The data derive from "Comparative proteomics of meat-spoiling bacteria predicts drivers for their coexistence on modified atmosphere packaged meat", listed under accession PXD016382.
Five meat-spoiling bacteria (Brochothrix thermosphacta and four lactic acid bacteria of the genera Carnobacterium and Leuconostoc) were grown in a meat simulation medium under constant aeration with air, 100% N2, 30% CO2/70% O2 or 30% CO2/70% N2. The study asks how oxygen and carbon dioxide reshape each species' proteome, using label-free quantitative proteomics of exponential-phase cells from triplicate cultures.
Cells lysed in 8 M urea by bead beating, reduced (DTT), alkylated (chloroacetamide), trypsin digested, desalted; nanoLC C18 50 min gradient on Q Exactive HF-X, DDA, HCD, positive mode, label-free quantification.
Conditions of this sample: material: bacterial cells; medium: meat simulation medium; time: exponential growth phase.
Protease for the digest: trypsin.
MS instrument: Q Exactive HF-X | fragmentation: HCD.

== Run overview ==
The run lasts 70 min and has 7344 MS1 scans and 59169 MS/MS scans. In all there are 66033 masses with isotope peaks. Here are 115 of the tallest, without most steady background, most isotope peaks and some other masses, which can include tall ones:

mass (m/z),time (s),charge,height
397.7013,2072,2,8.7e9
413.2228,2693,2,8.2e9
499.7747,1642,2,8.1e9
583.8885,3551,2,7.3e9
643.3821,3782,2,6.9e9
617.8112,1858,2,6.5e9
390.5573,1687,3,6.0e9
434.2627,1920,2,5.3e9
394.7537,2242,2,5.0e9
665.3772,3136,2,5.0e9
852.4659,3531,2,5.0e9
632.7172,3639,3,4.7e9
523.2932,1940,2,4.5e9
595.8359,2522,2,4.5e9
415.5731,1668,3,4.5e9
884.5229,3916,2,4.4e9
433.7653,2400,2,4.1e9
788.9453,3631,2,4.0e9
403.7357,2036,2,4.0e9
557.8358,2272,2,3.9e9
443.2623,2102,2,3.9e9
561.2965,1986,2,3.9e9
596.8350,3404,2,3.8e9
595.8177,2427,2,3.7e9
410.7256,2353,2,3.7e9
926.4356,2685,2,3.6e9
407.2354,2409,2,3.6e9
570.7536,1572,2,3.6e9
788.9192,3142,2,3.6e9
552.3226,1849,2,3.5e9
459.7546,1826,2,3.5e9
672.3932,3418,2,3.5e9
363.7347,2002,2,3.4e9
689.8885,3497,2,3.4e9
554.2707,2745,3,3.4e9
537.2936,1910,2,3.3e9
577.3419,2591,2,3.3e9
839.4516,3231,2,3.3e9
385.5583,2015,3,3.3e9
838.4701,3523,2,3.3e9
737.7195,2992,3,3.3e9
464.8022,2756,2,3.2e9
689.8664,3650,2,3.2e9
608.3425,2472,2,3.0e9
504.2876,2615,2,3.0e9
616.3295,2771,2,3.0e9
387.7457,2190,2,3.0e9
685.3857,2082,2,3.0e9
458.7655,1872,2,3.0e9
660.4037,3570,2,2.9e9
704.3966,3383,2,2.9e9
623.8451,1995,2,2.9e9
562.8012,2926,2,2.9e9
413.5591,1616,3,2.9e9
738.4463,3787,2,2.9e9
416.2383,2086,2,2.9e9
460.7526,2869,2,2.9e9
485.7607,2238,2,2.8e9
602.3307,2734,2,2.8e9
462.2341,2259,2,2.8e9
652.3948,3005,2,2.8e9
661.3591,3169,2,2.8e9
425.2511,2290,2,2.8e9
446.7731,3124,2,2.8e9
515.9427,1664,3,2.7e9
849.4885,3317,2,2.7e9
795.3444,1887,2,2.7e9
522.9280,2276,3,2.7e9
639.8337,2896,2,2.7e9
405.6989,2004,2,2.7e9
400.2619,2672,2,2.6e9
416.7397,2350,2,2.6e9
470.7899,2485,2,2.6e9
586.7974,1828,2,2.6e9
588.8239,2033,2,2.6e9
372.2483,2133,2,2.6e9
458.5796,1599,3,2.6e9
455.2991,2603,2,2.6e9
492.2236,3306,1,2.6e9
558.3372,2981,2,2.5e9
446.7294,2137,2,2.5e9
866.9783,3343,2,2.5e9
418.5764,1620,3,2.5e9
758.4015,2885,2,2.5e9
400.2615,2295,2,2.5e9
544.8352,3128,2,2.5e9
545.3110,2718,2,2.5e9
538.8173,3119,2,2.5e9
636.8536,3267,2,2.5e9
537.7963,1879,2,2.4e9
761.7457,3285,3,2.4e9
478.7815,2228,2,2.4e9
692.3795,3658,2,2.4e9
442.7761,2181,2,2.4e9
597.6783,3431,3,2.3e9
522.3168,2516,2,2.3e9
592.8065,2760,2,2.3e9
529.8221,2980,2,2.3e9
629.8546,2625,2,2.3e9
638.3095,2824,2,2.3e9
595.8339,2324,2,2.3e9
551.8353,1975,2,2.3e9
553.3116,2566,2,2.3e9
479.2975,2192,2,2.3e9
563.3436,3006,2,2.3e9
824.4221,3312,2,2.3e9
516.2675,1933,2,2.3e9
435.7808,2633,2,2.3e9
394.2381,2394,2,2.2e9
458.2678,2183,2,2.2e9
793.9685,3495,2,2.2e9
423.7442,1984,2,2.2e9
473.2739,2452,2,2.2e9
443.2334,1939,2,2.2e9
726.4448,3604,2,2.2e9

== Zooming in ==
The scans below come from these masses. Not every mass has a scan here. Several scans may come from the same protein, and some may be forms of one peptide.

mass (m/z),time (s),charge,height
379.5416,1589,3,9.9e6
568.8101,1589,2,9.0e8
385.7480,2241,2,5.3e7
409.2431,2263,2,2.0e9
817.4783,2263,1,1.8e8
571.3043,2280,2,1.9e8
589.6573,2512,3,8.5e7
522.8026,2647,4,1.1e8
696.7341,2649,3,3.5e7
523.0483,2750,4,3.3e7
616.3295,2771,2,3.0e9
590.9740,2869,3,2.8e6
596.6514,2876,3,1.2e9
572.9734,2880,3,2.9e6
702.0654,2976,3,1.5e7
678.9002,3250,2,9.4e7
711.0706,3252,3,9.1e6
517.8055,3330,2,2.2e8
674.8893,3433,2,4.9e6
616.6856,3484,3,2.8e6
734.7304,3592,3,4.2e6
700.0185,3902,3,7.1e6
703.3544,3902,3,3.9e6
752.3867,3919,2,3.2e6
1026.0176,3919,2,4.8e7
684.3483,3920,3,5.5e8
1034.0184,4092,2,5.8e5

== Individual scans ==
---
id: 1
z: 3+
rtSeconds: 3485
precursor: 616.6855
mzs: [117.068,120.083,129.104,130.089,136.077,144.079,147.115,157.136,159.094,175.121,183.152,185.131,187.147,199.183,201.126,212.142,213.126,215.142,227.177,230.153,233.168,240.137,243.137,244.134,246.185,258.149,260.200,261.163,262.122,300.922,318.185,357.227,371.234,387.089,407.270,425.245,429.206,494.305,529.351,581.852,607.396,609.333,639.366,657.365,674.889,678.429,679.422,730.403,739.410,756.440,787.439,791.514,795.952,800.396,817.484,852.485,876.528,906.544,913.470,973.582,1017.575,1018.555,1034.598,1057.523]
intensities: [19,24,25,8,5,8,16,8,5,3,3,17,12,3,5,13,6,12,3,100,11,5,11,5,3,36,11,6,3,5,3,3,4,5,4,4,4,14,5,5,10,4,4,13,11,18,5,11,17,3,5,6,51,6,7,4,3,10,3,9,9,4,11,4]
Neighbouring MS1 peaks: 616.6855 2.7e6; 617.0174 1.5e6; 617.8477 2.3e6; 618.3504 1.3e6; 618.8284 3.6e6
Fragment assignments: {"y1+ +K": 147.12, "y2+ +L": 260.20, "y3+ +F": 407.27, "y4+ +S": 494.31, "y5+ +L": 607.40, "y6+ +A": 678.43, "y7+ +L": 791.51, "y8+ +D": 906.54, "y9+ +Q": 1034.60, "y10++ +K": 581.85, "y11++ +D": 639.37, "y12++ +A": 674.89, "y13++ +E": 739.41, "y14++ +L": 795.95, "y15++ +L": 852.49, "b2+ +[+57.0215]-SL": 258.15, "b3+ +L": 371.23, "b9+": 1057.52, "y1-H2O+": 129.10, "y1-NH3+": 130.09, "y9-NH3+": 1017.58, "y13-H2O++": 730.40, "y14-NH3++": 787.44, "b2-H2O+": 240.14, "a1+": 117.07, "a2+": 230.15, "LA-CO internal": 157.14, "LA internal": 185.13, "LL-CO internal": 199.18, "LS internal": 201.13, "LE-CO internal": 215.14, "LL internal": 227.18, "FL-CO internal": 233.17, "LE internal": 243.14, "DK internal": 244.13, "FL internal": 261.16, "LEAD internal": 429.21, "imm(F)": 120.08}
Likeliest peptide: [+57.0215]-SLLEADKQDLALSFLK
Confidence in the match: 80%
Other contenders: none in contention

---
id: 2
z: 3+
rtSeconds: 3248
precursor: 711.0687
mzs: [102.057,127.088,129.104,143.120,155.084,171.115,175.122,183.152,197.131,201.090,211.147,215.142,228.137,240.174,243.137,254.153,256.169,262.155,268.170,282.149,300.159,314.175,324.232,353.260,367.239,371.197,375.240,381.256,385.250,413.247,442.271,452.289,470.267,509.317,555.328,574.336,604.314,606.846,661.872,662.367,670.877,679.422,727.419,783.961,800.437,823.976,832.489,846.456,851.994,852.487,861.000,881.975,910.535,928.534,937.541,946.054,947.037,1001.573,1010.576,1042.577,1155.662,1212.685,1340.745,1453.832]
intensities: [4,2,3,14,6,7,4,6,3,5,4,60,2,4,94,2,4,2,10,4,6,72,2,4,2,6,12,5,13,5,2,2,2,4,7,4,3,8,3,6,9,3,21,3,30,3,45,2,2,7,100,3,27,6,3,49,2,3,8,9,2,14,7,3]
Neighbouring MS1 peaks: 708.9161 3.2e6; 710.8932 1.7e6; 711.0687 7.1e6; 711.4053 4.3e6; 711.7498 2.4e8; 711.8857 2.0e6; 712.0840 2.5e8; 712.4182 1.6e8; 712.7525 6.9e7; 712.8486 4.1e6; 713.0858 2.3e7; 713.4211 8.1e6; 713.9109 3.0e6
Fragment assignments: no assignments
Likeliest peptide: no confident match

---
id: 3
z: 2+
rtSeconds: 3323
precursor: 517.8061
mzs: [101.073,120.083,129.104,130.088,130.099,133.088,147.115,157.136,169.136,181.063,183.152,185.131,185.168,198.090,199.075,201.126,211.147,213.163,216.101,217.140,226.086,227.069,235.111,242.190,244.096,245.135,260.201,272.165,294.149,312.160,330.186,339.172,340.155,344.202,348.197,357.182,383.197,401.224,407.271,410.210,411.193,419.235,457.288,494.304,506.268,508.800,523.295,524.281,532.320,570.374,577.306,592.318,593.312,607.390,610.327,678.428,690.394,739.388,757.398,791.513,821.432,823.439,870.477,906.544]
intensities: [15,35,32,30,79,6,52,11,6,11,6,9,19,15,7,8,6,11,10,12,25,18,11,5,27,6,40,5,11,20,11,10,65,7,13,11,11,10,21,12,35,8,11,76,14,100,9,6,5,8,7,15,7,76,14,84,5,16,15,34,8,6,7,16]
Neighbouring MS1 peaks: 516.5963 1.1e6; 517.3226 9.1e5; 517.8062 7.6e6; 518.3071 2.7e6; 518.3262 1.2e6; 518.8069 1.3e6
Fragment assignments: {"y1+ +K": 147.12, "y2+ +L": 260.20, "y3+ +F": 407.27, "y4+ +S": 494.30, "y5+ +L": 607.39, "y6+ +A": 678.43, "y7+ +L": 791.51, "y8+ +D": 906.54, "b2+ +QD": 244.10, "b3+ +L": 357.18, "y1-H2O+": 129.10, "y1-NH3+": 130.09, "y2-H2O+": 242.19, "b2-H2O+": 226.09, "b2-NH3+": 227.07, "b3-H2O+": 339.17, "b3-NH3+": 340.16, "b4-H2O+": 410.21, "b4-NH3+": 411.19, "b5-H2O+": 523.30, "b5-NH3+": 524.28, "b6-H2O+": 610.33, "b7-H2O+": 757.40, "b8-H2O+": 870.48, "a1+": 101.07, "a2+": 216.10, "p-H2O++": 508.80, "LA-CO internal": 157.14, "LA internal": 185.13, "LS internal": 201.13, "SF internal": 235.11, "ALS internal": 272.17, "LSF-H2O internal": 330.19, "LSF internal": 348.20, "ALSF internal": 419.24, "imm(F)": 120.08}
Likeliest peptide: QDLALSFLK
Confidence in the match: 99%
Other contenders: none in contention

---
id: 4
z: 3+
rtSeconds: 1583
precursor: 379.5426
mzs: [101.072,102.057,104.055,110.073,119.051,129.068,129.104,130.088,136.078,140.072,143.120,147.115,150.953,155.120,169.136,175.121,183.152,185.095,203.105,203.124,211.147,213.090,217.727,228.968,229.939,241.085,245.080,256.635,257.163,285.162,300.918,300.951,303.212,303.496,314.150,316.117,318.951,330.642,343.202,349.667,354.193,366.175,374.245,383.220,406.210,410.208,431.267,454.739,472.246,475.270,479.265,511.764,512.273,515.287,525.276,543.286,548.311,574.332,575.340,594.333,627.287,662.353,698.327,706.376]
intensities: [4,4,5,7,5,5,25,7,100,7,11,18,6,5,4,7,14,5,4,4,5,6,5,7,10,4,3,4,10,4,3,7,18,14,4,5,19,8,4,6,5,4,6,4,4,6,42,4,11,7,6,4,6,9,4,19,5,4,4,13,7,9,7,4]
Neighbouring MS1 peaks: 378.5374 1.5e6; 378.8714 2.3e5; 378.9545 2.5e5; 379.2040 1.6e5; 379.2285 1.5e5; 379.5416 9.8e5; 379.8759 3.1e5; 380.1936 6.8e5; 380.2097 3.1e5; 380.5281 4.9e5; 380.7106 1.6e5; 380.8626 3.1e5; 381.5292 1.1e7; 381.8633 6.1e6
Fragment assignments: {"y1+ +K": 147.12, "y4+ +AGV": 374.25, "y5+ +G": 431.27, "y6+ +Y": 594.33, "b3+ +KVD": 343.20, "b4+ +E": 472.25, "b5+ +A": 543.29, "y1-H2O+": 129.10, "y1-NH3+": 130.09, "b2-NH3+": 211.15, "b5-H2O+": 525.28, "a5+": 515.29, "GAGV internal": 285.16, "DEA internal": 316.12, "imm(E)": 102.06, "imm(Y)": 136.08}
Likeliest peptide: KVDEAYGAGVK
Confidence in the match: 99%
Other contenders: none in contention

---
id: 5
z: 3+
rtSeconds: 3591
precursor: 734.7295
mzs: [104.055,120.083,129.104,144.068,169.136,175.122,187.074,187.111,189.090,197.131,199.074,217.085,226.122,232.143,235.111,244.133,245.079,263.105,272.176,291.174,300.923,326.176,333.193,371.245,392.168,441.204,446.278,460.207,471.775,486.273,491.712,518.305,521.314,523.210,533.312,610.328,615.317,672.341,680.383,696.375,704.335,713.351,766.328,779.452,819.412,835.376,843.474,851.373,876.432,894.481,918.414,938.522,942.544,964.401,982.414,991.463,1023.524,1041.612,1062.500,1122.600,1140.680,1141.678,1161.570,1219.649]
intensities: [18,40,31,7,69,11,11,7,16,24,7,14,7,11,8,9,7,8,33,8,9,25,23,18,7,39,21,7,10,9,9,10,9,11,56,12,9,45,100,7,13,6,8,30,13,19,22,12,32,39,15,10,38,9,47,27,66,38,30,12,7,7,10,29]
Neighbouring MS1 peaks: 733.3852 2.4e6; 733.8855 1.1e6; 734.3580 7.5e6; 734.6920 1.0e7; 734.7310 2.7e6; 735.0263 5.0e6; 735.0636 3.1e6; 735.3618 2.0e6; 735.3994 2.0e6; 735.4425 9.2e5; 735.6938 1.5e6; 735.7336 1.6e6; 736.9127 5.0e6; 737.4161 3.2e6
Fragment assignments: {"y1+ +R": 175.12, "y2+ +P": 272.18, "y3+ +V": 371.25, "y4+ +D": 486.27, "y5+ +E": 615.32, "y6+ +G": 672.34, "y7+ +F": 819.41, "y8+ +G": 876.43, "y9+ +D": 991.46, "y10+ +A": 1062.50, "y11+ +V": 1161.57, "b4+": 518.31, "b7+ +PID": 843.47, "b8+ +V": 942.54, "b8++": 471.78, "b9+ +V": 1041.61, "b9++": 521.31, "b10+ +V": 1140.68, "PID internal": 326.18, "EDVP internal": 441.20, "imm(F)": 120.08, "b10+ 13C": 1141.68}
Likeliest peptide: KFLEPIDVVVADGFGEDVPR
Confidence in the match: 99%
Other contenders: none in contention

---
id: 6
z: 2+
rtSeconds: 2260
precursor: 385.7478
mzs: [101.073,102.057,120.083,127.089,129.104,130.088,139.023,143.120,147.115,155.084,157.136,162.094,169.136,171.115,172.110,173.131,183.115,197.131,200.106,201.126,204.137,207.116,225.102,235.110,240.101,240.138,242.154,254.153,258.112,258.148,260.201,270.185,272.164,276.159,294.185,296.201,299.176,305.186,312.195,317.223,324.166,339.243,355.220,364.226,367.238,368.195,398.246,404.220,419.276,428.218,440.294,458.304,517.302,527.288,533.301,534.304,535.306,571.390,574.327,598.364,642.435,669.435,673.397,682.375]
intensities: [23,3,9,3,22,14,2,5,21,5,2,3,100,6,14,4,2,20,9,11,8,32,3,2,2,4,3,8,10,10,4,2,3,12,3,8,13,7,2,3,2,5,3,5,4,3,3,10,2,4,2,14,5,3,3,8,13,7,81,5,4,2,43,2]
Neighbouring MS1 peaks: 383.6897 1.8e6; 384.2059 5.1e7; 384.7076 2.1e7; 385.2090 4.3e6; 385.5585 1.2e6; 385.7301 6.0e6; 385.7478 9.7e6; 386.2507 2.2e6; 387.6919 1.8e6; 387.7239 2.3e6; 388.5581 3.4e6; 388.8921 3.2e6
Fragment assignments: {"y1+ +K": 147.12, "y2+ +I": 260.20, "y4+ +PT": 458.30, "y5+ +L": 571.39, "b2+ +[+57.0215]-AA": 200.11, "y1-H2O+": 129.10, "y1-NH3+": 130.09, "y4-H2O+": 440.29, "a1+": 101.07, "a2+": 172.11}
Likeliest peptide: [+57.0215]-AALPTIK
Confidence in the match: 40%
Other contenders: none in contention

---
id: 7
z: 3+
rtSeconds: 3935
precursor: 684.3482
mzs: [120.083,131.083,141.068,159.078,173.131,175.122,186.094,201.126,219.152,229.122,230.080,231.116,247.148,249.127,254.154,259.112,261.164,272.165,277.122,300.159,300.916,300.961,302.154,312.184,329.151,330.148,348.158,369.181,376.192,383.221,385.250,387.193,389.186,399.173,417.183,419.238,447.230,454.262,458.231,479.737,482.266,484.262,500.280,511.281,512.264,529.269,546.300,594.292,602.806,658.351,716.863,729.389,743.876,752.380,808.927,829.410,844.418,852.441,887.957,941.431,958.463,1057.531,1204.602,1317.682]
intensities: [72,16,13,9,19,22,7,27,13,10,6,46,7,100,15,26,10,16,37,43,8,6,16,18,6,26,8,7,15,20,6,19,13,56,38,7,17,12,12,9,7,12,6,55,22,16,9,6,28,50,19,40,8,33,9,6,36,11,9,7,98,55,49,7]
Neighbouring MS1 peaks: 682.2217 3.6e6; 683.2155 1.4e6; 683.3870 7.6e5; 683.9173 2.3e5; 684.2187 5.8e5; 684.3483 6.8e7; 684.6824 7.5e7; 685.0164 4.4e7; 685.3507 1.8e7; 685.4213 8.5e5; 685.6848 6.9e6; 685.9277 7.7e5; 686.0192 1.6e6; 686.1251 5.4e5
Fragment assignments: {"y1+ +R": 175.12, "y2+ +H": 312.18, "y3+ +A": 383.22, "y4+ +A": 454.26, "y5+ +G": 511.28, "y6+ +F": 658.35, "y7+ +A": 729.39, "y8+ +D": 844.42, "y9+ +N": 958.46, "y9++": 479.74, "y10+ +V": 1057.53, "y10++": 529.27, "y11+ +F": 1204.60, "y11++": 602.81, "y12+ +I": 1317.68, "y13++ +D": 716.86, "y14++ +A": 752.38, "y15++ +L": 808.93, "y16++ +S": 852.44, "y17++ +A": 887.96, "b2+ +EF": 277.12, "b3+ +A": 348.16, "y9-NH3+": 941.43, "y11-NH3++": 594.29, "y14-NH3++": 743.88, "b2-H2O+": 259.11, "b3-H2O+": 330.15, "b4-H2O+": 417.18, "a2+": 249.13, "AS-CO internal": 131.08, "AS-H2O internal": 141.07, "AS internal": 159.08, "SL-CO internal": 173.13, "SL internal": 201.13, "FV-CO internal": 219.15, "DI internal": 229.12, "ND internal": 230.08, "FV internal": 247.15, "ASL-H2O internal": 254.15, "IF internal": 261.16, "ASL internal": 272.17, "LAD internal": 300.16, "VND internal": 329.15, "DIF internal": 376.19, "SLAD internal": 387.19, "FASL internal": 419.24, "ADIF internal": 447.23, "imm(F)": 120.08}
Likeliest peptide: EFASLADIFVNDAFGAAHR
Confidence in the match: 99%
Other contenders: none in contention

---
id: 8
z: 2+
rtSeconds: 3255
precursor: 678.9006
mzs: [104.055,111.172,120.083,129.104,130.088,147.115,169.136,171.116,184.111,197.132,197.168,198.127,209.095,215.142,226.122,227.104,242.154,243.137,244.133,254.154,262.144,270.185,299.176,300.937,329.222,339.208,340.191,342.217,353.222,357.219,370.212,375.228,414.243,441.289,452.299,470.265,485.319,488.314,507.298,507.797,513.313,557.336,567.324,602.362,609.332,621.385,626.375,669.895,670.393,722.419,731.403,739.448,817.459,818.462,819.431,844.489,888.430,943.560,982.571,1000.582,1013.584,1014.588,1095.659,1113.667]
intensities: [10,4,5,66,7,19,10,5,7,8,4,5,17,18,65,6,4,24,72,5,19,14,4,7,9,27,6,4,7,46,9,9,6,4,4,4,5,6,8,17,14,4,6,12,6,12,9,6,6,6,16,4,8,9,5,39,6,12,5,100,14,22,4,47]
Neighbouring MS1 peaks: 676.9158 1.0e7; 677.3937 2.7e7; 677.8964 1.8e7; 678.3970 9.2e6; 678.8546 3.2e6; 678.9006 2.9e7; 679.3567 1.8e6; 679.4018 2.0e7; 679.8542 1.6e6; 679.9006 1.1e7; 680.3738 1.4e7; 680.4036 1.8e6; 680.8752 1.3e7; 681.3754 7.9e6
Fragment assignments: {"y1+ +K": 147.12, "y2+ +D": 262.14, "y3+ +L": 375.23, "y4+ +L": 488.31, "y5+ +N": 602.36, "y6+ +E": 731.40, "y7+ +I": 844.49, "y8+ +V": 943.56, "y9+ +G": 1000.58, "y10+ +I": 1113.67, "y10++": 557.34, "y11++ +K": 621.39, "b2+ +DK": 244.13, "b3+ +I": 357.22, "b4+ +G": 414.24, "b5+ +V": 513.31, "b9+": 982.57, "b10+ +L": 1095.66, "y1-H2O+": 129.10, "y1-NH3+": 130.09, "b2-H2O+": 226.12, "b2-NH3+": 227.10, "b3-H2O+": 339.21, "b3-NH3+": 340.19, "a3+": 329.22, "a5+": 485.32, "p-H2O++": 669.90, "p-NH3++": 670.39, "IG internal": 171.12, "IE-CO internal": 215.14, "IE internal": 243.14, "IGV internal": 270.19, "IENL internal": 470.27}
Likeliest peptide: DKIGVIENLLDK
Confidence in the match: 99%
Other contenders: none in contention

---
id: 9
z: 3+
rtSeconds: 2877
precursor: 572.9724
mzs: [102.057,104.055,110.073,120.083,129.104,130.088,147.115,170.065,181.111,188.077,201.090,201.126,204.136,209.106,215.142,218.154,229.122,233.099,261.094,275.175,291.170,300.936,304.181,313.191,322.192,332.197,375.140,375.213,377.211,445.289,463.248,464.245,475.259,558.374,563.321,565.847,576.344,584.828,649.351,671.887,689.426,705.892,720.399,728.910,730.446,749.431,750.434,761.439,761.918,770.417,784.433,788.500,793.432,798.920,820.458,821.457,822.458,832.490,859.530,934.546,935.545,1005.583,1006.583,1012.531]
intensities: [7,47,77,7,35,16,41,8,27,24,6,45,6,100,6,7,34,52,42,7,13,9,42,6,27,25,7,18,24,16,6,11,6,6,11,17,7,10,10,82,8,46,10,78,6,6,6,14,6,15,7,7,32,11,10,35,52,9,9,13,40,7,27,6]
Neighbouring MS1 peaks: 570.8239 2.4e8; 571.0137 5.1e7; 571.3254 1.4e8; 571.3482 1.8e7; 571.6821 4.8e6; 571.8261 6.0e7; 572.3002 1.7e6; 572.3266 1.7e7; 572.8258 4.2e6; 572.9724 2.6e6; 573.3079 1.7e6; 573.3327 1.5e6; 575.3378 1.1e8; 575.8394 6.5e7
Fragment assignments: {"y1+ +K": 147.12, "y2+ +A": 218.15, "y3+ +G": 275.18, "y4+ +G": 332.20, "y6+ +II": 558.37, "y11++": 565.85, "y13++ +PD": 671.89, "y14++ +N": 728.91, "y15++ +E": 793.43, "b2+ +ME": 261.09, "b3+ +N": 375.14, "y1-H2O+": 129.10, "y1-NH3+": 130.09, "y2-NH3+": 201.13, "y14-NH3++": 720.40, "y15-H2O++": 784.43, "a2+": 233.10, "imm(E)": 102.06, "imm(M)": 104.06, "imm(F)": 120.08}
Likeliest peptide: MENPDRPFTAIIGGAK
Confidence in the match: 99%
Other contenders: none in contention

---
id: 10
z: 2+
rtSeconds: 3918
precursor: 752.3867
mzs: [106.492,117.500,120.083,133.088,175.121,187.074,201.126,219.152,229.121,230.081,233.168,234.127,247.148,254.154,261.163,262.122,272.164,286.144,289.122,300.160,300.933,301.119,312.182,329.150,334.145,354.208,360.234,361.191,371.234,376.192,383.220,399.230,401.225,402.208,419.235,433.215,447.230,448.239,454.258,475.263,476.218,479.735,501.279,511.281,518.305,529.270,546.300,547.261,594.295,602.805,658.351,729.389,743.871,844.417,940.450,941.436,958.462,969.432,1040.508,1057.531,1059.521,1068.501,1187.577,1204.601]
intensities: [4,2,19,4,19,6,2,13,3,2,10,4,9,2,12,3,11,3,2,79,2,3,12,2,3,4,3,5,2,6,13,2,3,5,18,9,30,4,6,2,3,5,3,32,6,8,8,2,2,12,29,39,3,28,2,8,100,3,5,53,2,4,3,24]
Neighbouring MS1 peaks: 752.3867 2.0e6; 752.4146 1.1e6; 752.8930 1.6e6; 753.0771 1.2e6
Against scan 7, the neutral mass is about 547.26 Da lighter. The two peak together, so the shorter may have broken off the longer in the ion source. The peaks in common include scan 7's y7+, y8+, y9+, y9++, y10+, y10++, y11+ and y11++.
Fragment assignments: {"y1+ +R": 175.12, "y2+ +H": 312.18, "y3+ +A": 383.22, "y4+ +A": 454.26, "y5+ +G": 511.28, "y6+ +F": 658.35, "y7+ +A": 729.39, "y8+ +D": 844.42, "y9+ +N": 958.46, "y9++": 479.74, "y10+ +V": 1057.53, "y10++": 529.27, "y11+ +F": 1204.60, "y11++": 602.81, "b2+ +AD": 187.07, "b3+ +I": 300.16, "b4+ +F": 447.23, "b5+ +V": 546.30, "y9-H2O+": 940.45, "y9-NH3+": 941.44, "y10-NH3+": 1040.51, "y11-NH3+": 1187.58, "y11-NH3++": 594.30, "a3+": 272.16, "a4+": 419.24, "a5+": 518.31, "p-NH3++": 743.87, "DI-CO internal": 201.13, "FV-CO internal": 219.15, "DI internal": 229.12, "ND internal": 230.08, "IF-CO internal": 233.17, "FV internal": 247.15, "IF internal": 261.16, "NDA internal": 301.12, "VND internal": 329.15, "DAF internal": 334.15, "IFV internal": 360.23, "FVN internal": 361.19, "DIF internal": 376.19, "DIFV internal": 475.26, "FVND internal": 476.22, "imm(F)": 120.08}
Likeliest peptide: ADIFVNDAFGAAHR
Confidence in the match: 99%
Other contenders: none in contention

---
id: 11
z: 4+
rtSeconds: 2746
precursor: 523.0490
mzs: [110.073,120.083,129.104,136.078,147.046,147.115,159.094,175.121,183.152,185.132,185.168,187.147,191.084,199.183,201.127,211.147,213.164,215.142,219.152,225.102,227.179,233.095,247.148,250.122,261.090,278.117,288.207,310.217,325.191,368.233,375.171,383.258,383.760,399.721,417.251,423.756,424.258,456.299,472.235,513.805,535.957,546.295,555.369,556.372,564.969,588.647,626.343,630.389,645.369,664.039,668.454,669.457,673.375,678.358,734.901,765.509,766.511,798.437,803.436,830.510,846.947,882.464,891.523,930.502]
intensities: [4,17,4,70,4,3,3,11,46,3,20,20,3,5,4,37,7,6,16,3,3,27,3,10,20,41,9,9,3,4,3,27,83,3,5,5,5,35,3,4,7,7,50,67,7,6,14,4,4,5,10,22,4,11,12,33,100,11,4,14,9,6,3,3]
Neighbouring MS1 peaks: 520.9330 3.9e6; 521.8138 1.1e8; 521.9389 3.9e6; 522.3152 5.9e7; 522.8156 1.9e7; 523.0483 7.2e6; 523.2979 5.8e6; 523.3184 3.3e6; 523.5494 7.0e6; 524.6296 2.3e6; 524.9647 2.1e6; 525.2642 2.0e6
Fragment assignments: {"y1+ +R": 175.12, "y2+ +L": 288.21, "y3+ +E": 417.25, "y4+ +E": 546.30, "y5+ +V": 645.37, "y8+ +GEV": 930.50, "y12++": 678.36, "y13++ +L": 734.90, "y14++ +H": 803.44, "y14+++": 535.96, "y15++ +S": 846.95, "y15+++": 564.97, "y16++ +A": 882.46, "y16+++": 588.65, "y17+++ +L": 626.34, "y18+++ +L": 664.04, "b2+ +VL": 213.16, "b13++": 673.38, "a2+": 185.17, "imm(H)": 110.07}
Likeliest peptide: VLLASHLGRPN[+0.9840]GEVVEELR
Confidence in the match: 40%
Other contenders: none in contention

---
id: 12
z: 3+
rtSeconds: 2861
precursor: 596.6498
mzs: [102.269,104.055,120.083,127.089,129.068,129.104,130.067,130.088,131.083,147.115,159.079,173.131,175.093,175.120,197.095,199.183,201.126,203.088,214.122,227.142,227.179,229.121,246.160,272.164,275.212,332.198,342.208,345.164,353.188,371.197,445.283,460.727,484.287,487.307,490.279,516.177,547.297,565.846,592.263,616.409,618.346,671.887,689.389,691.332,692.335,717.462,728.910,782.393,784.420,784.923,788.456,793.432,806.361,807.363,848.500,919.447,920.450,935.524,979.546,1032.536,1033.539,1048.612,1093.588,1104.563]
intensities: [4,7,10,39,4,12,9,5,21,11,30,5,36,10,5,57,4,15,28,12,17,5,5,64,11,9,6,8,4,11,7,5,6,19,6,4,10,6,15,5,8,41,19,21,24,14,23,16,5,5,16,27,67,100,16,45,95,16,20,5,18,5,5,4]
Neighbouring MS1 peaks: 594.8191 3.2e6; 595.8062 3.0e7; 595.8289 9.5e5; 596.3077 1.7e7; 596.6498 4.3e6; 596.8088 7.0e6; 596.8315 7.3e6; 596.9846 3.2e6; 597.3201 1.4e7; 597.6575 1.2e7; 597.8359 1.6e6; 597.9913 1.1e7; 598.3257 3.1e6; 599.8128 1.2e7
Compared with scan 9, this peptide measures about 71.03 Da heavier. Recurring here: that scan's y1+, y4+, y11++, y13++, y14++ and y15++.
Fragment assignments: {"y1+ +K": 147.12, "y4+ +GGA": 332.20, "y5+ +I": 445.28, "y11++": 565.85, "y13++ +PD": 671.89, "y14++ +N": 728.91, "y15++ +E": 793.43, "b2+ +AM": 203.09, "y1-H2O+": 129.10, "y1-NH3+": 130.09, "y2-NH3+": 201.13, "y15-H2O++": 784.42, "y15-NH3++": 784.92, "a2+": 175.09, "imm(M)": 104.06, "imm(F)": 120.08}
Likeliest peptide: AMENPDRPFTAIIGGAK
Confidence in the match: 90%
Other contenders: none in contention

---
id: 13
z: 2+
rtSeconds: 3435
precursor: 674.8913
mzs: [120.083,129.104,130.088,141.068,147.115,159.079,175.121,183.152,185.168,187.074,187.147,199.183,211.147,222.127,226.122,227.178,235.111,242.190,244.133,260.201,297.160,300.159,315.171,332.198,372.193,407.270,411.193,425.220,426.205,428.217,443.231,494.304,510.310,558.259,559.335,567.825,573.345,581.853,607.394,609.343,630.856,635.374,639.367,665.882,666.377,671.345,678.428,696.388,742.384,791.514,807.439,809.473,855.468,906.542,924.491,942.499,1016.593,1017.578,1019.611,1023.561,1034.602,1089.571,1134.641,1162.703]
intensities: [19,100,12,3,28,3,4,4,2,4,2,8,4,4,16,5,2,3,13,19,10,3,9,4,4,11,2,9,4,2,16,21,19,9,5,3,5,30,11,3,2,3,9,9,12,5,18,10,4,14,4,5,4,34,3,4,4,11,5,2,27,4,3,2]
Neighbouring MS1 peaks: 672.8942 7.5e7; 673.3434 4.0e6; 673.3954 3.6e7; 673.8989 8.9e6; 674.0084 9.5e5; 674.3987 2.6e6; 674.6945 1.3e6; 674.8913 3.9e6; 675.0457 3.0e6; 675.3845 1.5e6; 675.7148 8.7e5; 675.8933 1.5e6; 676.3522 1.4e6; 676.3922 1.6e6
Compared with scan 3, the neutral mass is about 314.17 Da heavier. The peaks in common include that scan's y1+, y2+, y3+, y4+, y5+, y6+, y7+ and y8+. Moved by the same mass: that scan's b2+ to 558.26 (b5+ here), b3+ to 671.35 (b6+ here).
Fragment assignments: {"y1+ +K": 147.12, "y2+ +L": 260.20, "y3+ +F": 407.27, "y4+ +S": 494.30, "y5+ +L": 607.39, "y6+ +A": 678.43, "y7+ +L": 791.51, "y8+ +D": 906.54, "y9+ +Q": 1034.60, "y10+ +K": 1162.70, "y10++": 581.85, "y11++ +D": 639.37, "b2+ +AD": 187.07, "b3+ +K": 315.17, "b4+ +Q": 443.23, "b5+ +D": 558.26, "b6+ +L": 671.35, "b7+ +A": 742.38, "b8+ +L": 855.47, "b9+ +S": 942.50, "b10+ +F": 1089.57, "y1-H2O+": 129.10, "y1-NH3+": 130.09, "y2-H2O+": 242.19, "y9-H2O+": 1016.59, "y9-NH3+": 1017.58, "y10-NH3++": 573.35, "y11-NH3++": 630.86, "b3-H2O+": 297.16, "b4-H2O+": 425.22, "b4-NH3+": 426.21, "b9-H2O+": 924.49, "a2+": 159.08, "p-H2O++": 665.88, "p-NH3++": 666.38, "SF internal": 235.11, "DK internal": 244.13, "DLA internal": 300.16, "DKQ internal": 372.19, "QDLA internal": 428.22, "imm(F)": 120.08}
Likeliest peptide: ADKQDLALSFLK
Confidence in the match: 99%
Other contenders: none in contention

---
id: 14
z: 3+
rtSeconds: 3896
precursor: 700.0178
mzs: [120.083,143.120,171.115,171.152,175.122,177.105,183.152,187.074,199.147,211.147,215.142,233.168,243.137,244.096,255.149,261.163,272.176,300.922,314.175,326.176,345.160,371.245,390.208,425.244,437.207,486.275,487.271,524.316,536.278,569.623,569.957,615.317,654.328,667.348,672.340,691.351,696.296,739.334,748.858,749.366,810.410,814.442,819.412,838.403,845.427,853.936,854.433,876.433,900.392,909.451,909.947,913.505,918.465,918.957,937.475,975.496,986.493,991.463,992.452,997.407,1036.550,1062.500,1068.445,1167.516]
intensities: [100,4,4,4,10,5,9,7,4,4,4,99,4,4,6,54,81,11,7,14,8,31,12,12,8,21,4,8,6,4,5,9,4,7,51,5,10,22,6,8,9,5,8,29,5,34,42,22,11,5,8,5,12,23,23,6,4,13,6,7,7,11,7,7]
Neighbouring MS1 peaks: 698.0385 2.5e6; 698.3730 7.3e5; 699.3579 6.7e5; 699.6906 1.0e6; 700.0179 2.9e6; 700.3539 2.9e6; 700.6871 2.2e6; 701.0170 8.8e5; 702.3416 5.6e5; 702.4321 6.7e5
Compared with scan 5, the neutral mass is about 104.14 Da lighter. Recurring here: scan 5's y3+, y4+, y5+, y6+, y7+, y8+, y9+ and y10+. Shifted by that mass: scan 5's b7+ to 739.33 (b6+ here), b8+ to 838.40 (b7+ here), b9+ to 937.48 (b8+ here), b10+ to 1036.55 (b9+ here).
Fragment assignments: {"y1+ +R": 175.12, "y2+ +P": 272.18, "y3+ +V": 371.25, "y4+ +D": 486.28, "y5+ +E": 615.32, "y6+ +G": 672.34, "y7+ +F": 819.41, "y8+ +G": 876.43, "y9+ +D": 991.46, "y10+ +A": 1062.50, "b2+ +FL": 261.16, "b3+ +E": 390.21, "b6+ +PID[+23.9581]": 739.33, "b7+ +V": 838.40, "b8+ +V": 937.48, "b9+ +V": 1036.55, "y2-NH3+": 255.15, "y6-H2O+": 654.33, "a2+": 233.17, "a7+": 810.41, "VA-CO internal": 143.12, "VA internal": 171.12, "VV-CO internal": 171.15, "PI-CO internal": 183.15, "AD internal": 187.07, "VV internal": 199.15, "PI internal": 211.15, "LE-CO internal": 215.14, "LE internal": 243.14, "ADG internal": 244.10, "D[+23.9581]VVV internal": 437.21, "imm(F)": 120.08}
Likeliest peptide: FLEPIDVVVADGFGEDVPR plus an aluminium ion in place of three protons (+23.958 Da), site not determined
Confidence in the match: 90%
Other contenders: none in contention

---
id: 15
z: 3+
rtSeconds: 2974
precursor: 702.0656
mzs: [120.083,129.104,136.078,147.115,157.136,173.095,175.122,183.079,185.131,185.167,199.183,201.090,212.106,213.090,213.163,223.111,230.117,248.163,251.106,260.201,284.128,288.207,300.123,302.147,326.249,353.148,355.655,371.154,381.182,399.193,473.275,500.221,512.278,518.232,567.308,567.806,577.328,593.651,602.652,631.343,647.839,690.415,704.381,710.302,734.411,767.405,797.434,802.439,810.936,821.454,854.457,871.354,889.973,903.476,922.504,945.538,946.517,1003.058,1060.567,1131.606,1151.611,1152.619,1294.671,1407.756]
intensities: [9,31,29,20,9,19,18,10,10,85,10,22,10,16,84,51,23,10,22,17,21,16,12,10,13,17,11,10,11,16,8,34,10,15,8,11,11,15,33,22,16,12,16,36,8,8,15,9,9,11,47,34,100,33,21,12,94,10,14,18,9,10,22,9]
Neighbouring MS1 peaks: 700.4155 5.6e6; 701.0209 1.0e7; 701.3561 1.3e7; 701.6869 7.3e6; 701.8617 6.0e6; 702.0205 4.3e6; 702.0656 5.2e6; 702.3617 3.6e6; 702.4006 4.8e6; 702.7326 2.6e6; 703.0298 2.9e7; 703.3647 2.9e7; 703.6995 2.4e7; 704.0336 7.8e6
Fragment assignments: {"y1+ +R": 175.12, "y2+ +L": 288.21, "y13++": 734.41, "y14++ +H[+15.9949]": 810.94, "y15++ +S": 854.46, "y16++ +A": 889.97, "y16+++": 593.65, "y17++ +L": 946.52, "y17+++": 631.34, "y18++ +L": 1003.06, "b2+ +VL": 213.16, "b3+ +L": 326.25, "a2+": 185.17}
Likeliest peptide: VLLASH[+15.9949]LGRPNGEVVEELR
Confidence in the match: 40%
Other contenders: none in contention

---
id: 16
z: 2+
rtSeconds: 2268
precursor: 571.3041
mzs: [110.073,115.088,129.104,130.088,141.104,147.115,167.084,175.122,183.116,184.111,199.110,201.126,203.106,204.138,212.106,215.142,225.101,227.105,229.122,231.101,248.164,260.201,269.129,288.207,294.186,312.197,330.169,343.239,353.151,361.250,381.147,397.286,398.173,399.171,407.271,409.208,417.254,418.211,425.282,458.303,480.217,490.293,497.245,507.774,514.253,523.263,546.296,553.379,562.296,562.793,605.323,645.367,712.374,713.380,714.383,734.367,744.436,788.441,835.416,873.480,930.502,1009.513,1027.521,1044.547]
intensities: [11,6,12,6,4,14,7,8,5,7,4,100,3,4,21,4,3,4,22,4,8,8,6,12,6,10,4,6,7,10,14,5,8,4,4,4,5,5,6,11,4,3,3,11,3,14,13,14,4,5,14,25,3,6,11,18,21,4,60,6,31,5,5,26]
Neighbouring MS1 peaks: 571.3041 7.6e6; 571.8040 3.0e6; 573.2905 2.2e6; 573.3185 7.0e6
Fragment assignments: {"y1+ +R": 175.12, "y2+ +L": 288.21, "y3+ +E": 417.25, "y4+ +E": 546.30, "y5+ +V": 645.37, "y6+ +V": 744.44, "y7+ +E": 873.48, "y8+ +G": 930.50, "y9+ +N": 1044.55, "b2+ +PN": 212.11, "b3+ +G": 269.13, "b4+ +E": 398.17, "b5+ +V": 497.25, "y9-NH3+": 1027.52, "b4-NH3+": 381.15, "b5-NH3+": 480.22, "a2+": 184.11, "p-H2O++": 562.30, "p-NH3++": 562.79}
Likeliest peptide: PNGEVVEELR
Confidence in the match: 99%
Other contenders: none in contention

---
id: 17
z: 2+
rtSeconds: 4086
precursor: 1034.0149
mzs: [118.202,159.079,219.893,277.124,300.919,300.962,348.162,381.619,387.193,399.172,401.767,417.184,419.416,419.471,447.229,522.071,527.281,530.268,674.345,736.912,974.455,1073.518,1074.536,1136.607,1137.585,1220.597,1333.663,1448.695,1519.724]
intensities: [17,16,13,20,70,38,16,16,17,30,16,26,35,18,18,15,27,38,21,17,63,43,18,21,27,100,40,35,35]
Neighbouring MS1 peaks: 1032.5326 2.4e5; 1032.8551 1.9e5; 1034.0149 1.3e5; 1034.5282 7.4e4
Relative to scan 7, the neutral mass is about 15.99 Da heavier. The peaks in common include scan 7's b2+ and b3+. Shifted by that mass: that scan's y5+ to 527.28, y6+ to 674.35, y9+ to 974.46, y10+ to 1073.52, y11+ to 1220.60.
Fragment assignments: {"y5+": 527.28, "y6+ +F": 674.35, "y9+ +NDA": 974.46, "y10+ +V": 1073.52, "y11+ +F": 1220.60, "y12+ +I": 1333.66, "y13+ +D": 1448.70, "y14+ +A": 1519.72, "b2+ +EF": 277.12, "b3+ +A": 348.16, "b4-H2O+": 417.18, "b5-H2O+": 530.27, "AS internal": 159.08, "SLAD internal": 387.19, "ADIF internal": 447.23}
Likeliest peptide: EFASLADIFVNDAFGAAH[+15.9949]R
Confidence in the match: 70%
Other contenders: none in contention

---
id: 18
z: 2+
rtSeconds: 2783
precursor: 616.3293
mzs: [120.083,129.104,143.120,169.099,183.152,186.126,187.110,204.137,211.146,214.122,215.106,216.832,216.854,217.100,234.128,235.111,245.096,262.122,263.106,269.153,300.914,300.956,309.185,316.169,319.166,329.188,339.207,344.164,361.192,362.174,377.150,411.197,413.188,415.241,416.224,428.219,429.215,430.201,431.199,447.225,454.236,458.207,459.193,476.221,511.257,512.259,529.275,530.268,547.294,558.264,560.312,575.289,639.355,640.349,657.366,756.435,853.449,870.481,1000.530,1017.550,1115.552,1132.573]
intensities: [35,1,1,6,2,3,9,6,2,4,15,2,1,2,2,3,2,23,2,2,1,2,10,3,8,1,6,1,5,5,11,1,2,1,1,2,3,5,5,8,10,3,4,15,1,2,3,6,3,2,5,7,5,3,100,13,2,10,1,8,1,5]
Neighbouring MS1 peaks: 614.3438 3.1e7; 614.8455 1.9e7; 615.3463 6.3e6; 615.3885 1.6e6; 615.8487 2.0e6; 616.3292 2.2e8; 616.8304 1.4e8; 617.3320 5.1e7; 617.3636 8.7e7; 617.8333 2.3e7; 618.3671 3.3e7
Fragment assignments: {"y2+ +GK": 204.14, "y3+ +D": 319.17, "y4+ +Q": 447.23, "y5+ +L": 560.31, "y6+ +P": 657.37, "y6++": 329.19, "y7+ +V": 756.44, "y8+ +N": 870.48, "y9+ +F": 1017.55, "y10+ +D": 1132.57, "b2+ +VD": 215.11, "b3+ +F": 362.17, "b4+ +N": 476.22, "b5+ +V": 575.29, "y1-H2O+": 129.10, "y2-H2O+": 186.13, "y4-H2O+": 429.22, "y4-NH3+": 430.20, "y6-H2O+": 639.36, "y8-NH3+": 853.45, "y9-NH3+": 1000.53, "y10-NH3+": 1115.55, "b3-H2O+": 344.16, "b4-H2O+": 458.21, "b4-NH3+": 459.19, "b5-NH3+": 558.26, "a2+": 187.11, "a5+": 547.29, "PL-CO internal": 183.15, "PL internal": 211.15, "NV internal": 214.12, "FN-CO internal": 234.13, "DF-CO internal": 235.11, "FN internal": 262.12, "DF internal": 263.11, "PLQ internal": 339.21, "FNV internal": 361.19, "DFN internal": 377.15, "PLQD internal": 454.24, "PLQDG internal": 511.26, "imm(F)": 120.08}
Likeliest peptide: VDFNVPLQDGK
Confidence in the match: 99%
Other contenders: none in contention

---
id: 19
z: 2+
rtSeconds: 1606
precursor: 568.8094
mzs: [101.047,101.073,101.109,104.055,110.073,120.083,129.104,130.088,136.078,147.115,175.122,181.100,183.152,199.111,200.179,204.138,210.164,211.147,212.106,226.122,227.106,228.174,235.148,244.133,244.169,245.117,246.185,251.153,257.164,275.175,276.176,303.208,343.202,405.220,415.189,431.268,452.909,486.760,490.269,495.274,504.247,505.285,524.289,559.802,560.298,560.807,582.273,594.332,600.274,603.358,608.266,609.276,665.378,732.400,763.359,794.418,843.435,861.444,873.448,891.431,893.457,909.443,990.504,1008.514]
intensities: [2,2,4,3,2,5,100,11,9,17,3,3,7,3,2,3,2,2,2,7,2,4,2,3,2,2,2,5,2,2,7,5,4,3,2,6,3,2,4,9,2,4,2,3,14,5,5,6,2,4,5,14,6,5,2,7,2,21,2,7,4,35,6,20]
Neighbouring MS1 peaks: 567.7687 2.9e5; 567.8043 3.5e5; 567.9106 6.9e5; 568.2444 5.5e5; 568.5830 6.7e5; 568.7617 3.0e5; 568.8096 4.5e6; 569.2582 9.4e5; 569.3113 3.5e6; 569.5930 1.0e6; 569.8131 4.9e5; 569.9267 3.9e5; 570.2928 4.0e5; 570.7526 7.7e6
The same neutral mass as scan 4, at another charge and at about the same time. The peaks in common include that scan's b3+, y1+, y5+ and y6+.
Fragment assignments: {"y1+ +K": 147.12, "y2+ +V": 246.19, "y3+ +G": 303.21, "y5+ +GA": 431.27, "y6+ +Y": 594.33, "y8+ +EA": 794.42, "y9+ +D": 909.44, "y10+ +V": 1008.51, "b2+ +KV": 228.17, "b3+ +D": 343.20, "b9+": 891.43, "b10+ +V": 990.50, "y1-H2O+": 129.10, "y1-NH3+": 130.09, "b2-H2O+": 210.16, "b2-NH3+": 211.15, "a1+": 101.11, "a2+": 200.18, "p-H2O++": 559.80, "p-NH3++": 560.30, "VDEA internal": 415.19, "imm(Y)": 136.08}
Likeliest peptide: KVDEAYGAGVK
Confidence in the match: 99%
Other contenders: none in contention

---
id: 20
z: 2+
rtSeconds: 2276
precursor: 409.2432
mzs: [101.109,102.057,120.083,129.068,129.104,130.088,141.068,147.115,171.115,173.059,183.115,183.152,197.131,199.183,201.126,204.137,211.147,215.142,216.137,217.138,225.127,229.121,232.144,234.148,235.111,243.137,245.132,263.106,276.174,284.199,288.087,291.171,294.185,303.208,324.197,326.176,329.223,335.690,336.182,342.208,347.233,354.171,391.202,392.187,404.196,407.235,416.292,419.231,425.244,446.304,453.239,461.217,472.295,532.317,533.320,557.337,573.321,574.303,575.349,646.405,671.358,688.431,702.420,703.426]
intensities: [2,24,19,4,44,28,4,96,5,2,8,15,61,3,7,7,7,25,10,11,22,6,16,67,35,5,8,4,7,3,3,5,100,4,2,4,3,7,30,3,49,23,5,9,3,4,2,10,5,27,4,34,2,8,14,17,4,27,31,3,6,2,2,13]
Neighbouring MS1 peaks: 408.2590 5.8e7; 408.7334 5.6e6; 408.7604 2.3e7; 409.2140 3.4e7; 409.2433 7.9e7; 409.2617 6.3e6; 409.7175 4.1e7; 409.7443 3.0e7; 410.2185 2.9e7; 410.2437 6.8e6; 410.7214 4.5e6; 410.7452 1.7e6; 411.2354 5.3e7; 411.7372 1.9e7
Fragment assignments: {"y1+ +K": 147.12, "y2+ +S": 234.15, "y3+ +L": 347.23, "y4+ +V": 446.30, "y5+ +E": 575.35, "y6+ +L": 688.43, "b2+ +EL": 243.14, "y1-H2O+": 129.10, "y1-NH3+": 130.09, "y2-H2O+": 216.14, "y3-H2O+": 329.22, "y5-H2O+": 557.34, "b2-H2O+": 225.13, "b3-H2O+": 354.17, "b4-H2O+": 453.24, "a1+": 102.06, "a2+": 215.14, "LS-H2O internal": 183.12, "LS internal": 201.13, "EV internal": 229.12, "LEV-H2O internal": 324.20, "LEV internal": 342.21, "imm(K)": 101.11}
Likeliest peptide: ELEVLSK
Confidence in the match: 99%
Other contenders: none in contention
Likely also present: IGIIGASGK [z=2] - b2+ 171.12, y2+ 204.14, b3+ 284.20, y3+ 291.17, y5+ 419.23, y6+ 532.32, y8+ 702.42

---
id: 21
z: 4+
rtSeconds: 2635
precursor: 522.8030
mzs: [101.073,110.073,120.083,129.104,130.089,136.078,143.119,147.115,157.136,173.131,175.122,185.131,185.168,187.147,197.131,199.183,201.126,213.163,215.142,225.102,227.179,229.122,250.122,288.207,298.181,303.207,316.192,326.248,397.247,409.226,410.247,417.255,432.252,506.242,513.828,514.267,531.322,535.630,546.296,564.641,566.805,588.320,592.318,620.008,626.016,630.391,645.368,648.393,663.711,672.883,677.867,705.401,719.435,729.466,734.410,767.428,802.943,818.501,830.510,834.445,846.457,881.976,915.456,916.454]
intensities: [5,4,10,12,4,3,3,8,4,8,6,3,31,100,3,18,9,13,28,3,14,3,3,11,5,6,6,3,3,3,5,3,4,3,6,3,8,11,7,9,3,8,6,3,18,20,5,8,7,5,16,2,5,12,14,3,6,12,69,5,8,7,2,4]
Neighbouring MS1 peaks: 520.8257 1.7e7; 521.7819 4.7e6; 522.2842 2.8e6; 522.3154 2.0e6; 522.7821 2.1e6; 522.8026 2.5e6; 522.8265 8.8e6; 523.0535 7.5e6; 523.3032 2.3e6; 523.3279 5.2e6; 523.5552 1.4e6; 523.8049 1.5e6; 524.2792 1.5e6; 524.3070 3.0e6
Relative to scan 16, this peptide measures about 946.59 Da heavier. The peaks in common include scan 16's y1+, y2+, y3+, y4+ and y5+.
Fragment assignments: {"y1+ +R": 175.12, "y2+ +L": 288.21, "y3+ +E": 417.26, "y4+ +E": 546.30, "y5+ +V": 645.37, "y12++": 677.87, "y13++ +L": 734.41, "y14++ +H": 802.94, "y14+++": 535.63, "y15++ +S": 846.46, "y15+++": 564.64, "y16++ +A": 881.98, "y16+++": 588.32, "y17+++ +L": 626.02, "y18+++ +L": 663.71, "b2+ +VL": 213.16, "b3+ +L": 326.25, "b13++": 672.88, "y9-NH3++": 514.27, "a2+": 185.17, "LASH internal": 409.23, "imm(H)": 110.07}
Likeliest peptide: VLLASHLGRPNGEVVEELR
Confidence in the match: 99%
Other contenders: none in contention
Likely also present: TITVVVEGVK [z=2] - y1+ 147.12, b2+ 215.14, y3+ 303.21, b3+ 316.19, y4+ 432.25, y5+ 531.32, y6+ 630.39, y7+ 729.47, y8+ 830.51

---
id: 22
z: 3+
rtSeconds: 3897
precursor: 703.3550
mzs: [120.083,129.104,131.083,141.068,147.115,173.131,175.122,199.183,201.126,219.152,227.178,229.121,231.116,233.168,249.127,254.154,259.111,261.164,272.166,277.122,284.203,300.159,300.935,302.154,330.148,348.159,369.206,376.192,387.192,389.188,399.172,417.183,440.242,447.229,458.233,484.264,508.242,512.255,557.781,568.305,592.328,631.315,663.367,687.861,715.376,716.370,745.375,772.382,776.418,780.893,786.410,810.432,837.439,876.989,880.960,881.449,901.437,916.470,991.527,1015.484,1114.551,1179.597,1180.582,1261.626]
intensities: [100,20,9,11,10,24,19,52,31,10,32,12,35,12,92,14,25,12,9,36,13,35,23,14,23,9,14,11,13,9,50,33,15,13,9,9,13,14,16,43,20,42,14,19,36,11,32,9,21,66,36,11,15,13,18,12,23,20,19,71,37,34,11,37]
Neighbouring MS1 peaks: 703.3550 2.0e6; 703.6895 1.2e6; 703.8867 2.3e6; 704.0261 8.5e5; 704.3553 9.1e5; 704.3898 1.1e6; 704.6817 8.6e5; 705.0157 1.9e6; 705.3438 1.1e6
Relative to scan 7, this peptide measures about 57.02 Da heavier. The peaks in common include that scan's b2+, b3+ and y1+. Moved by the same mass: that scan's y2+ to 369.21, y3+ to 440.24, y5+ to 568.31, y6+ to 715.38, y7+ to 786.41.
Fragment assignments: {"y1+ +R": 175.12, "y2+ +H[+57.0215]": 369.21, "y3+ +A": 440.24, "y5+ +GA": 568.31, "y6+ +F": 715.38, "y7+ +A": 786.41, "y8+ +D": 901.44, "y9+ +N": 1015.48, "y9++": 508.24, "y10+ +V": 1114.55, "y10++": 557.78, "y11+ +F": 1261.63, "y11++": 631.32, "y12++ +I": 687.86, "y13++ +D": 745.38, "y14++ +A": 780.89, "y15++ +L": 837.44, "y16++ +S": 880.96, "y17++ +A": 916.47, "b2+ +EF": 277.12, "b3+ +A": 348.16, "y14-NH3++": 772.38, "b2-H2O+": 259.11, "b3-H2O+": 330.15, "b4-H2O+": 417.18, "a2+": 249.13, "SL-CO internal": 173.13, "SL internal": 201.13, "DI internal": 229.12, "IF-CO internal": 233.17, "ASL-H2O internal": 254.15, "IF internal": 261.16, "ASL internal": 272.17, "LAD internal": 300.16, "DIF internal": 376.19, "SLAD internal": 387.19, "ADIF internal": 447.23, "imm(F)": 120.08}
Likeliest peptide: EFASLADIFVNDAFGAAH[+57.0215]R
Confidence in the match: 90%
Other contenders: none in contention

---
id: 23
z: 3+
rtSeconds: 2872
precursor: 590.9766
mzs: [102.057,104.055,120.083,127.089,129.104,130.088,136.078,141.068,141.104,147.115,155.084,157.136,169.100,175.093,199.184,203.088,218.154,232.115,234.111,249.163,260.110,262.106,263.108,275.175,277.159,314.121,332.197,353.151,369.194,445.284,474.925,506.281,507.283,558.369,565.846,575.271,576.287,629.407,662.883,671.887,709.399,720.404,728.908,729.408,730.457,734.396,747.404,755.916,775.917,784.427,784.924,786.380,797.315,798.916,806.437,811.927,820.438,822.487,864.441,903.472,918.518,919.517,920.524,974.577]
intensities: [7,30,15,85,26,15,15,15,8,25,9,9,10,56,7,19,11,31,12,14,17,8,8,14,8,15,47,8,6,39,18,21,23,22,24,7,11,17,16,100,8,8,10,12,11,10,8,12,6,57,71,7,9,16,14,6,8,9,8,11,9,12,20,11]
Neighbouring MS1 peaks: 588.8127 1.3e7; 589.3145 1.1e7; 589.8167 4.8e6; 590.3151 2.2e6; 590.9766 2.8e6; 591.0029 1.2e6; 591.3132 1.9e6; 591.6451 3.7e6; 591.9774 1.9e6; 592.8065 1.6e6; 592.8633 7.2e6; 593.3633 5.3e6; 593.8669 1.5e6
Against scan 12, the neutral mass is about 17.02 Da lighter. Recurring here: that scan's b2+, y1+, y4+, y5+, y11++ and y13++. Moved by the same mass, divided by the ion's charge: scan 12's y15++ to 784.92.
Fragment assignments: {"y1+ +K": 147.12, "y2+ +A": 218.15, "y3+ +G": 275.18, "y4+ +G": 332.20, "y5+ +I": 445.28, "y6+ +I": 558.37, "y7+ +A": 629.41, "y8+ +T": 730.46, "y10+ +PF": 974.58, "y11++ +R": 565.85, "y13++ +PD": 671.89, "y15++ +EN[-17.0265]": 784.92, "b2+ +AM": 203.09, "y1-H2O+": 129.10, "y1-NH3+": 130.09, "y13-H2O++": 662.88, "y15-H2O++": 775.92, "b3-H2O+": 314.12, "a2+": 175.09, "PDR internal": 369.19, "imm(E)": 102.06, "imm(M)": 104.06, "imm(F)": 120.08}
Likeliest peptide: AMEN[-17.0265]PDRPFTAIIGGAK
Confidence in the match: 70%
Other contenders: none in contention

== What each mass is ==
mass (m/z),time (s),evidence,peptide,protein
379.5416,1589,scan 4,KVDEAYGAGVK,pgk
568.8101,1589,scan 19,KVDEAYGAGVK,pgk
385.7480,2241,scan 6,[+57.0215]-AALPTIK (only a guess),"pgk, if the peptide is right"
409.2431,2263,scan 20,ELEVLSK,pgk
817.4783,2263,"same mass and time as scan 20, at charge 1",ELEVLSK,pgk
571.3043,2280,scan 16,PNGEVVEELR,pgk
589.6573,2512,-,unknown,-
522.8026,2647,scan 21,VLLASHLGRPNGEVVEELR,pgk
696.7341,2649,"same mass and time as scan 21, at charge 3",VLLASHLGRPNGEVVEELR,pgk
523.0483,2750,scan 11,VLLASHLGRPN[+0.9840]GEVVEELR (only a guess),"pgk, if the peptide is right"
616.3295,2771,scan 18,VDFNVPLQDGK,pgk
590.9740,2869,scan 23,AMEN[-17.0265]PDRPFTAIIGGAK (uncertain),"pgk, if the peptide is right"
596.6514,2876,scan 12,AMENPDRPFTAIIGGAK,pgk
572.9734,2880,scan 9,MENPDRPFTAIIGGAK,pgk
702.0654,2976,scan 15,VLLASH[+15.9949]LGRPNGEVVEELR (only a guess),"pgk, if the peptide is right"
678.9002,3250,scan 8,DKIGVIENLLDK,pgk
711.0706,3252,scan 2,unknown,-
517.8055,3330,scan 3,QDLALSFLK,pgk
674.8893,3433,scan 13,ADKQDLALSFLK,pgk
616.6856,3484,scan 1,[+57.0215]-SLLEADKQDLALSFLK (uncertain),"pgk, if the peptide is right"
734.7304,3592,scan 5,KFLEPIDVVVADGFGEDVPR,pgk
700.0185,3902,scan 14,"FLEPIDVVVADGFGEDVPR and an aluminium ion in place of three protons (+23.958 Da), position not fixed by the fragments",pgk
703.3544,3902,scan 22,EFASLADIFVNDAFGAAH[+57.0215]R,pgk
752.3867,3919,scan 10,ADIFVNDAFGAAHR,pgk
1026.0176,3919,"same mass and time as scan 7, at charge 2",EFASLADIFVNDAFGAAHR,pgk
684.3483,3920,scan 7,EFASLADIFVNDAFGAAHR,pgk
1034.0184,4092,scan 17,EFASLADIFVNDAFGAAH[+15.9949]R (uncertain),"pgk, if the peptide is right"

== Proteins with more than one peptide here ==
- Scans 3, 4, 5, 7, 8, 9, 10, 12, 13, 14, 16, 18, 19, 20, 21 and 22: 14 peptides of Phosphoglycerate kinase (pgk, A0A1D2KJJ8). These scans cover residues 20-30, 54-72, 90-100, 133-151, 174-197, 200-211, 240-251 and 259-278 of its 393 residues. Scans 1, 6, 11, 15, 17 and 23 may belong here too.